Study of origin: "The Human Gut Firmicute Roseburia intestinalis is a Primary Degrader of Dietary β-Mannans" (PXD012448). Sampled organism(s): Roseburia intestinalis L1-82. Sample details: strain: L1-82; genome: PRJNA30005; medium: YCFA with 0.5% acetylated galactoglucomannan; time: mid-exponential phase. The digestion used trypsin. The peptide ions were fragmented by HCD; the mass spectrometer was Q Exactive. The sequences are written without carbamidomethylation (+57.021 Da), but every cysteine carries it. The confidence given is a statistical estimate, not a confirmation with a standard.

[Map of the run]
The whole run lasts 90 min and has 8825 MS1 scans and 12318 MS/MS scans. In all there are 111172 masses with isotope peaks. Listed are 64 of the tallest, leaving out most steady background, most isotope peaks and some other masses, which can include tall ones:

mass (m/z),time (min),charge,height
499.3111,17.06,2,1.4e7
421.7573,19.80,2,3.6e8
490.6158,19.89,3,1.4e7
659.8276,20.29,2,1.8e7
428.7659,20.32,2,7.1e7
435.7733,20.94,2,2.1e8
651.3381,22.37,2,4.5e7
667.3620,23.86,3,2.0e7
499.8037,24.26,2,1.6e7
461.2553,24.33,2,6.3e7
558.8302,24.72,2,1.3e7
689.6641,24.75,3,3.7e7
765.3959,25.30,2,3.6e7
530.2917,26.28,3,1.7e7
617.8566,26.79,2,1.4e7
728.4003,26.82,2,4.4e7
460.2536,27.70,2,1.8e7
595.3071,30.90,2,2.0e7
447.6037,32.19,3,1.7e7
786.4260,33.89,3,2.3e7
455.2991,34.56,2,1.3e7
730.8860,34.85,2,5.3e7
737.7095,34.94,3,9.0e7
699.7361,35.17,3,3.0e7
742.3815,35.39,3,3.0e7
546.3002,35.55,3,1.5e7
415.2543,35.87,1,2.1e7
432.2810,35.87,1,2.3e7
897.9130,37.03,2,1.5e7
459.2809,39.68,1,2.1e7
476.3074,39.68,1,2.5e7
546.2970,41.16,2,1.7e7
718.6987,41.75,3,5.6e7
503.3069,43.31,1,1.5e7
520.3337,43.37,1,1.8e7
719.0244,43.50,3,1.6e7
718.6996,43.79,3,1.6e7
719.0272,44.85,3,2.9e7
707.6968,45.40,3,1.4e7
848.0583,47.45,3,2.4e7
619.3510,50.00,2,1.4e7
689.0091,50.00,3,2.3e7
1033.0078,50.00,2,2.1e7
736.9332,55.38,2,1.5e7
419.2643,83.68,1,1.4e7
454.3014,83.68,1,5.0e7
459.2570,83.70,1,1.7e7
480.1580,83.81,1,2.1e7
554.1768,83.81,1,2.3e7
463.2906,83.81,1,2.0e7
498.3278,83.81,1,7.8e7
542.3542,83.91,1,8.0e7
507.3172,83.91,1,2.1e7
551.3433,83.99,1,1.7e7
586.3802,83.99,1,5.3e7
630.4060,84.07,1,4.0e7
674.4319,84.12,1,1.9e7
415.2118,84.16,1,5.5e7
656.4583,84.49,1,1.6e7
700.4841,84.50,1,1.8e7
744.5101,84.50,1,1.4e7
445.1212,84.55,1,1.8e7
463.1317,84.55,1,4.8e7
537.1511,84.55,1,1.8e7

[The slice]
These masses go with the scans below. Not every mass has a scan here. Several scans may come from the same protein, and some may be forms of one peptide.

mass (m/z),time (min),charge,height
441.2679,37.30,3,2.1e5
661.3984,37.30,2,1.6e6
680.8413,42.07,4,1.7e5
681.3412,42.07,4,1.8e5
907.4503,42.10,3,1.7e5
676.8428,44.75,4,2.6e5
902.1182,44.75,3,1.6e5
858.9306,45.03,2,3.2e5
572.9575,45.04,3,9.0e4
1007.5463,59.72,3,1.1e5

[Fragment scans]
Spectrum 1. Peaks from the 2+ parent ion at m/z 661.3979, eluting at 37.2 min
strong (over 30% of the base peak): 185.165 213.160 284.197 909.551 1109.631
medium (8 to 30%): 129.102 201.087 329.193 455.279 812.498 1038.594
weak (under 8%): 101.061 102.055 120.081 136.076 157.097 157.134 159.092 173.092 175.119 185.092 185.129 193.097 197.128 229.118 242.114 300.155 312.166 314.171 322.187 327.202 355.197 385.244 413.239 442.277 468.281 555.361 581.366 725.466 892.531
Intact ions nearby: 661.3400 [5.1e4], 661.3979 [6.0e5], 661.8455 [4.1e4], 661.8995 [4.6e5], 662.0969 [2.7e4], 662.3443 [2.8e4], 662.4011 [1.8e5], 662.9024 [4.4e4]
First choice: VIAEPSGLLIGPR
Match probability: 99%
Peaks accounted for:
Imm-E	102.055
internal PS-CO	157.097
internal IA-CO	157.134
internal AE-CO	173.092
y1	175.119
internal PS	185.092
internal IA	185.129
a2	185.165
internal AE	201.087
b2	213.160
internal PSG	242.114
b3	284.197
y3-NH3	312.166
internal IAE	314.171
y3	329.193
internal PSGL	355.197
a4	385.244
b4	413.239
y4	442.277
y9²⁺	455.279
internal PSGLL	468.281
y5	555.361
internal PSGLLI	581.366
y7	725.466
y8	812.498
y9-NH3	892.531
y9	909.551
y10	1038.594
y11	1109.631

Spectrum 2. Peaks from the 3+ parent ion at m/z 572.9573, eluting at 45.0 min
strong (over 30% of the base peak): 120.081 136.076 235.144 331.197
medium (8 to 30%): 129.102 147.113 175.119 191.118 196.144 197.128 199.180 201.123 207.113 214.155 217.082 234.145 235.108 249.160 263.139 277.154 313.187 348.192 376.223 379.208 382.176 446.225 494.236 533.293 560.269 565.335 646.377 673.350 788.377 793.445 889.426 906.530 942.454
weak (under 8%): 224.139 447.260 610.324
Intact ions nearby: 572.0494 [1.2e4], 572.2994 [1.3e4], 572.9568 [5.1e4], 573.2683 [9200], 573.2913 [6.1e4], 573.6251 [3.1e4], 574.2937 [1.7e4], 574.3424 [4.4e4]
First choice: YVIYAFATDLNDPSK
Match probability: 99%
Peaks accounted for:
Imm-F	120.081
y1-H2O	129.102
Imm-Y	136.076
y1	147.113
internal YA-CO	207.113
internal TD	217.082
y2	234.145
internal YA	235.108
a2	235.144
internal IY-CO	249.160
b2	263.139
internal IY	277.154
y3-H2O	313.187
y3	331.197
internal IYA	348.192
b3	376.223
internal YAF	382.176
y4	446.225
internal VIYA	447.260
y5	560.269
b5	610.324
y6	673.350
y7	788.377
y8	889.426
y9-H2O	942.454

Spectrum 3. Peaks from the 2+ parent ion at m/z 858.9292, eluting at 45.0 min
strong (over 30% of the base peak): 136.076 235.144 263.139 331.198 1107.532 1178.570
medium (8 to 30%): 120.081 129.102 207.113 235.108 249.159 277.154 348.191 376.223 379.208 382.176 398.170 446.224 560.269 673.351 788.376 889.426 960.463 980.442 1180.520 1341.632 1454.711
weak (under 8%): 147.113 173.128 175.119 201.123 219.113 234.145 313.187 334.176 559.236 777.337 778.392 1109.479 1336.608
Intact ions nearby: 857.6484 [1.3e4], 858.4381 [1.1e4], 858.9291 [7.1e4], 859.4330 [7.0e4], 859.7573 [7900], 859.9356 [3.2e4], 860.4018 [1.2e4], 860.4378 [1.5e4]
The same neutral mass as scan 2, in a different charge state and at about the same time. Shared peaks include that scan's y1, y2, y3, y4, y5, y6, y7 and y8.
First choice: YVIYAFATDLNDPSK
Match probability: 99%
Peaks accounted for:
Imm-F	120.081
y1-H2O	129.102
Imm-Y	136.076
y1	147.113
internal YA-CO	207.113
internal AF	219.113
y2	234.145
internal YA	235.108
a2	235.144
internal IY-CO	249.159
b2	263.139
internal IY	277.154
y3-H2O	313.187
y3	331.198
internal IYA	348.191
b3	376.223
internal YAF	382.176
y4	446.224
y5	560.269
y6	673.351
y7	788.376
y8	889.426
y9	960.463
y10	1107.532
y11	1178.570
y12	1341.632
y13	1454.711

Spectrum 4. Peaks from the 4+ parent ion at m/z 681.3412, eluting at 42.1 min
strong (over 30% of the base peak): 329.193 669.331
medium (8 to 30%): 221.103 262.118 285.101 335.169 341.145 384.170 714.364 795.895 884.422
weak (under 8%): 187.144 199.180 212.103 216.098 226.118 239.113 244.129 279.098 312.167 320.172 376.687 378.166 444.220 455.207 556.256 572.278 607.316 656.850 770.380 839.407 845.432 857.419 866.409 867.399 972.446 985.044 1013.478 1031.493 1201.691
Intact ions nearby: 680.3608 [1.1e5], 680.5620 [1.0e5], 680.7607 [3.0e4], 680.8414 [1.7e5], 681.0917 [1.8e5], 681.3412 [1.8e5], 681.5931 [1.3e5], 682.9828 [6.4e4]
First choice: M[Oxidation]HVATTTVDKLVDYVFNTPQDPGR as its M+2 isotope
Match probability: 98%
Peaks accounted for:
internal NT	216.098
b2-CH4SO	221.103
internal PQ	226.118
internal DK	244.129
internal FN	262.118
internal DY	279.098
b2	285.101
y3-NH3	312.167
b3-CH4SO	320.172
y3	329.193
y6²⁺	335.169
internal PQD	341.145
y7-H2O²⁺	376.687
internal VDY	378.166
b3	384.170
y4	444.220
b4	455.207
b5	556.256
y5	572.278
b11²⁺	607.316
b12²⁺	656.850
y6	669.331
b13²⁺	714.364
y7	770.380
b14²⁺	795.895
b8-H2O	839.407
b15²⁺	845.432
b8	857.419
y8-H2O	866.409
y8-NH3	867.399
y8	884.422
b9	972.446
y9-H2O	1013.478
y9	1031.493

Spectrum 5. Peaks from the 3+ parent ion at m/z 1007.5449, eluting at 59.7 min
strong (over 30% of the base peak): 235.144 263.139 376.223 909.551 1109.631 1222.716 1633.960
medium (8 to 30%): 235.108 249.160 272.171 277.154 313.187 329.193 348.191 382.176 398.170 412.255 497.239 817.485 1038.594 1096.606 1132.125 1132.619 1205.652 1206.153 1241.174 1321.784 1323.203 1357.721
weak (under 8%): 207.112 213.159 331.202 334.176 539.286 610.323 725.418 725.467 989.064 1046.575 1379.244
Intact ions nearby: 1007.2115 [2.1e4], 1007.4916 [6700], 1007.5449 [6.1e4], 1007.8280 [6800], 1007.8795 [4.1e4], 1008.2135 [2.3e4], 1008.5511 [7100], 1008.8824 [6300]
First choice: YVIYAFATDLNDPSKVIAEPSGLLIGPR as its M+1 isotope
Match probability: 98%
Peaks accounted for:
internal YA-CO	207.112
internal VI	213.159
internal YA	235.108
a2	235.144
internal IY-CO	249.160
b2	263.139
y2	272.171
internal IY	277.154
internal PSK	313.187
y3	329.193
internal IYA	348.191
b3	376.223
internal YAF	382.176
internal PSKV	412.255
b4	539.286
b5	610.323
y7	725.467
y16²⁺	817.485
y9	909.551
y10	1038.594
y21²⁺	1096.606
y11	1109.631
y22²⁺	1132.125
y22²⁺ iso1	1132.619
y23²⁺	1205.652
y23²⁺ iso1	1206.153
y12	1222.716
y24²⁺	1241.174
y13	1321.784
y26²⁺	1379.244
y16	1633.960

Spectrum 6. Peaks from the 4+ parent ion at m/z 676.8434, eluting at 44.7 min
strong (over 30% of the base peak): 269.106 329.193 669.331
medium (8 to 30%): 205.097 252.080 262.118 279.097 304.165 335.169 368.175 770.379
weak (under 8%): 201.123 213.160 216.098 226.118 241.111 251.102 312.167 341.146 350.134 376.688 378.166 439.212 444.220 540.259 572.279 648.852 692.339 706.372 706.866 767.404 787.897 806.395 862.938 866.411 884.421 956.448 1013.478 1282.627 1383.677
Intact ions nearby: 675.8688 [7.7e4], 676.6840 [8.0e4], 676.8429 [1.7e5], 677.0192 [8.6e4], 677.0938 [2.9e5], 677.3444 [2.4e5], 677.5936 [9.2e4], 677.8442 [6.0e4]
First choice: MHVATTTVDKLVDYVFNTPQDPGR
Match probability: 99%
Peaks accounted for:
internal TV	201.123
internal LV	213.160
internal NT	216.098
internal PQ	226.118
a2	241.111
internal DY-CO	251.102
internal FN	262.118
b2	269.106
internal DY	279.097
y3-NH3	312.167
y3	329.193
y6²⁺	335.169
internal PQD	341.146
b3	368.175
y7-H2O²⁺	376.688
internal VDY	378.166
b4	439.212
y4	444.220
b5	540.259
y5	572.279
b12²⁺	648.852
y6	669.331
b13²⁺	706.372
y7	770.379
b14²⁺	787.897
y8-H2O	866.411
y8	884.421
b9	956.448
y9-H2O	1013.478
Probably co-isolated: FGVLDITGDETITSFREK (3+), giving b2 205.097, b3 304.165, y6 767.404, y11 1282.627, y12 1383.677

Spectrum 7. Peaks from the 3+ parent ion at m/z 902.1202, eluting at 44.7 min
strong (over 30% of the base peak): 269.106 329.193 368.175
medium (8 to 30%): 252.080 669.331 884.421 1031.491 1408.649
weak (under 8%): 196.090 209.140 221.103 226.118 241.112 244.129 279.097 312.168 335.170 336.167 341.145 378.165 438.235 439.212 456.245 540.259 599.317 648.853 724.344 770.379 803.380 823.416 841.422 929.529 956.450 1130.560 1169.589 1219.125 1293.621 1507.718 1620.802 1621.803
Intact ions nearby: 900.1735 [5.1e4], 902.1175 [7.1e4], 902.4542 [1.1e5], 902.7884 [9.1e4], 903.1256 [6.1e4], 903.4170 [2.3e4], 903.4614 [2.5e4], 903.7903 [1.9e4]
The same neutral mass as scan 6, at another charge and at about the same time. The peaks in common include scan 6's b5, b9, b12²⁺, y3, y6, y6²⁺, y7 and y8.
First choice: MHVATTTVDKLVDYVFNTPQDPGR
Match probability: 99%
Peaks accounted for:
internal PQ	226.118
a2	241.112
internal DK	244.129
b2	269.106
internal DY	279.097
y3-NH3	312.168
y3	329.193
y6²⁺	335.170
internal PQD	341.145
b3	368.175
internal VDY	378.165
b4	439.212
b5	540.259
b11²⁺	599.317
b12²⁺	648.853
y6	669.331
b7-H2O	724.344
y7	770.379
b8-H2O	823.416
b8	841.422
y8	884.421
b9	956.450
y9	1031.491
y10	1130.560
y11	1293.621
y12	1408.649
y13	1507.718
y14	1620.802
y14 iso1	1621.803

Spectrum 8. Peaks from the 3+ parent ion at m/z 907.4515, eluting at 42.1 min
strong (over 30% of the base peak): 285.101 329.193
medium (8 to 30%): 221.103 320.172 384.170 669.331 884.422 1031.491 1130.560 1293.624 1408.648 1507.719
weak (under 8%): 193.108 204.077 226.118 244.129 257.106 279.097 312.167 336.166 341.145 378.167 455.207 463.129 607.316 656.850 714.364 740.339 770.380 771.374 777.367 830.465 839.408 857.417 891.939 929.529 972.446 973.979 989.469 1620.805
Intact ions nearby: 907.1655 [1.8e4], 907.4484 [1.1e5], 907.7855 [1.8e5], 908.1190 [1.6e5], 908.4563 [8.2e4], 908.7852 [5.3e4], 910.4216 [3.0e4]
Against scan 6, this peptide measures about 15.99 Da heavier. The peaks in common include scan 6's y3, y6, y7 and y8. Moved by the same mass, divided by the ion's charge: scan 6's b2 to 285.101, b3 to 384.170, b4 to 455.207, b9 to 972.446, b12²⁺ to 656.850.
First choice: M[Oxidation]HVATTTVDKLVDYVFNTPQDPGR
Match probability: 99%
Peaks accounted for:
b2-CH4SO	221.103
internal PQ	226.118
internal DK	244.129
a2	257.106
internal DY	279.097
b2	285.101
y3-NH3	312.167
b3-CH4SO	320.172
y3	329.193
internal PQD	341.145
internal VDY	378.167
b3	384.170
b4	455.207
b11²⁺	607.316
b12²⁺	656.850
y6	669.331
b13²⁺	714.364
b7-H2O	740.339
y7	770.380
b8-H2O	839.408
b8	857.417
y8	884.422
b9	972.446
y9	1031.491
y10	1130.560
y11	1293.624
y12	1408.648
y13	1507.719
y14	1620.805

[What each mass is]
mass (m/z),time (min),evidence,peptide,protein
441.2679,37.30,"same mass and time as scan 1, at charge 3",VIAEPSGLLIGPR,4-O-beta-D-mannosyl-D-glucose phosphorylase (C7G6G2)
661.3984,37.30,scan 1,VIAEPSGLLIGPR,4-O-beta-D-mannosyl-D-glucose phosphorylase (C7G6G2)
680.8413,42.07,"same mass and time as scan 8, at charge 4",M[Oxidation]HVATTTVDKLVDYVFNTPQDPGR,4-O-beta-D-mannosyl-D-glucose phosphorylase (C7G6G2)
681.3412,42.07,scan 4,M[Oxidation]HVATTTVDKLVDYVFNTPQDPGR as its M+2 isotope,4-O-beta-D-mannosyl-D-glucose phosphorylase (C7G6G2)
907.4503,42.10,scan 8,M[Oxidation]HVATTTVDKLVDYVFNTPQDPGR,4-O-beta-D-mannosyl-D-glucose phosphorylase (C7G6G2)
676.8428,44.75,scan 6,MHVATTTVDKLVDYVFNTPQDPGR,4-O-beta-D-mannosyl-D-glucose phosphorylase (C7G6G2)
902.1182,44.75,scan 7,MHVATTTVDKLVDYVFNTPQDPGR,4-O-beta-D-mannosyl-D-glucose phosphorylase (C7G6G2)
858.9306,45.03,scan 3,YVIYAFATDLNDPSK,4-O-beta-D-mannosyl-D-glucose phosphorylase (C7G6G2)
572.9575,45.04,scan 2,YVIYAFATDLNDPSK,4-O-beta-D-mannosyl-D-glucose phosphorylase (C7G6G2)
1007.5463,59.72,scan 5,YVIYAFATDLNDPSKVIAEPSGLLIGPR as its M+1 isotope,4-O-beta-D-mannosyl-D-glucose phosphorylase (C7G6G2)

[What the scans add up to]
- Scans 1, 2, 3, 4, 5, 6, 7 and 8: 4 peptides of 4-O-beta-D-mannosyl-D-glucose phosphorylase (ROSINTL182_05475, C7G6G2). These scans cover residues 287-314 and 350-373 of its 397 residues.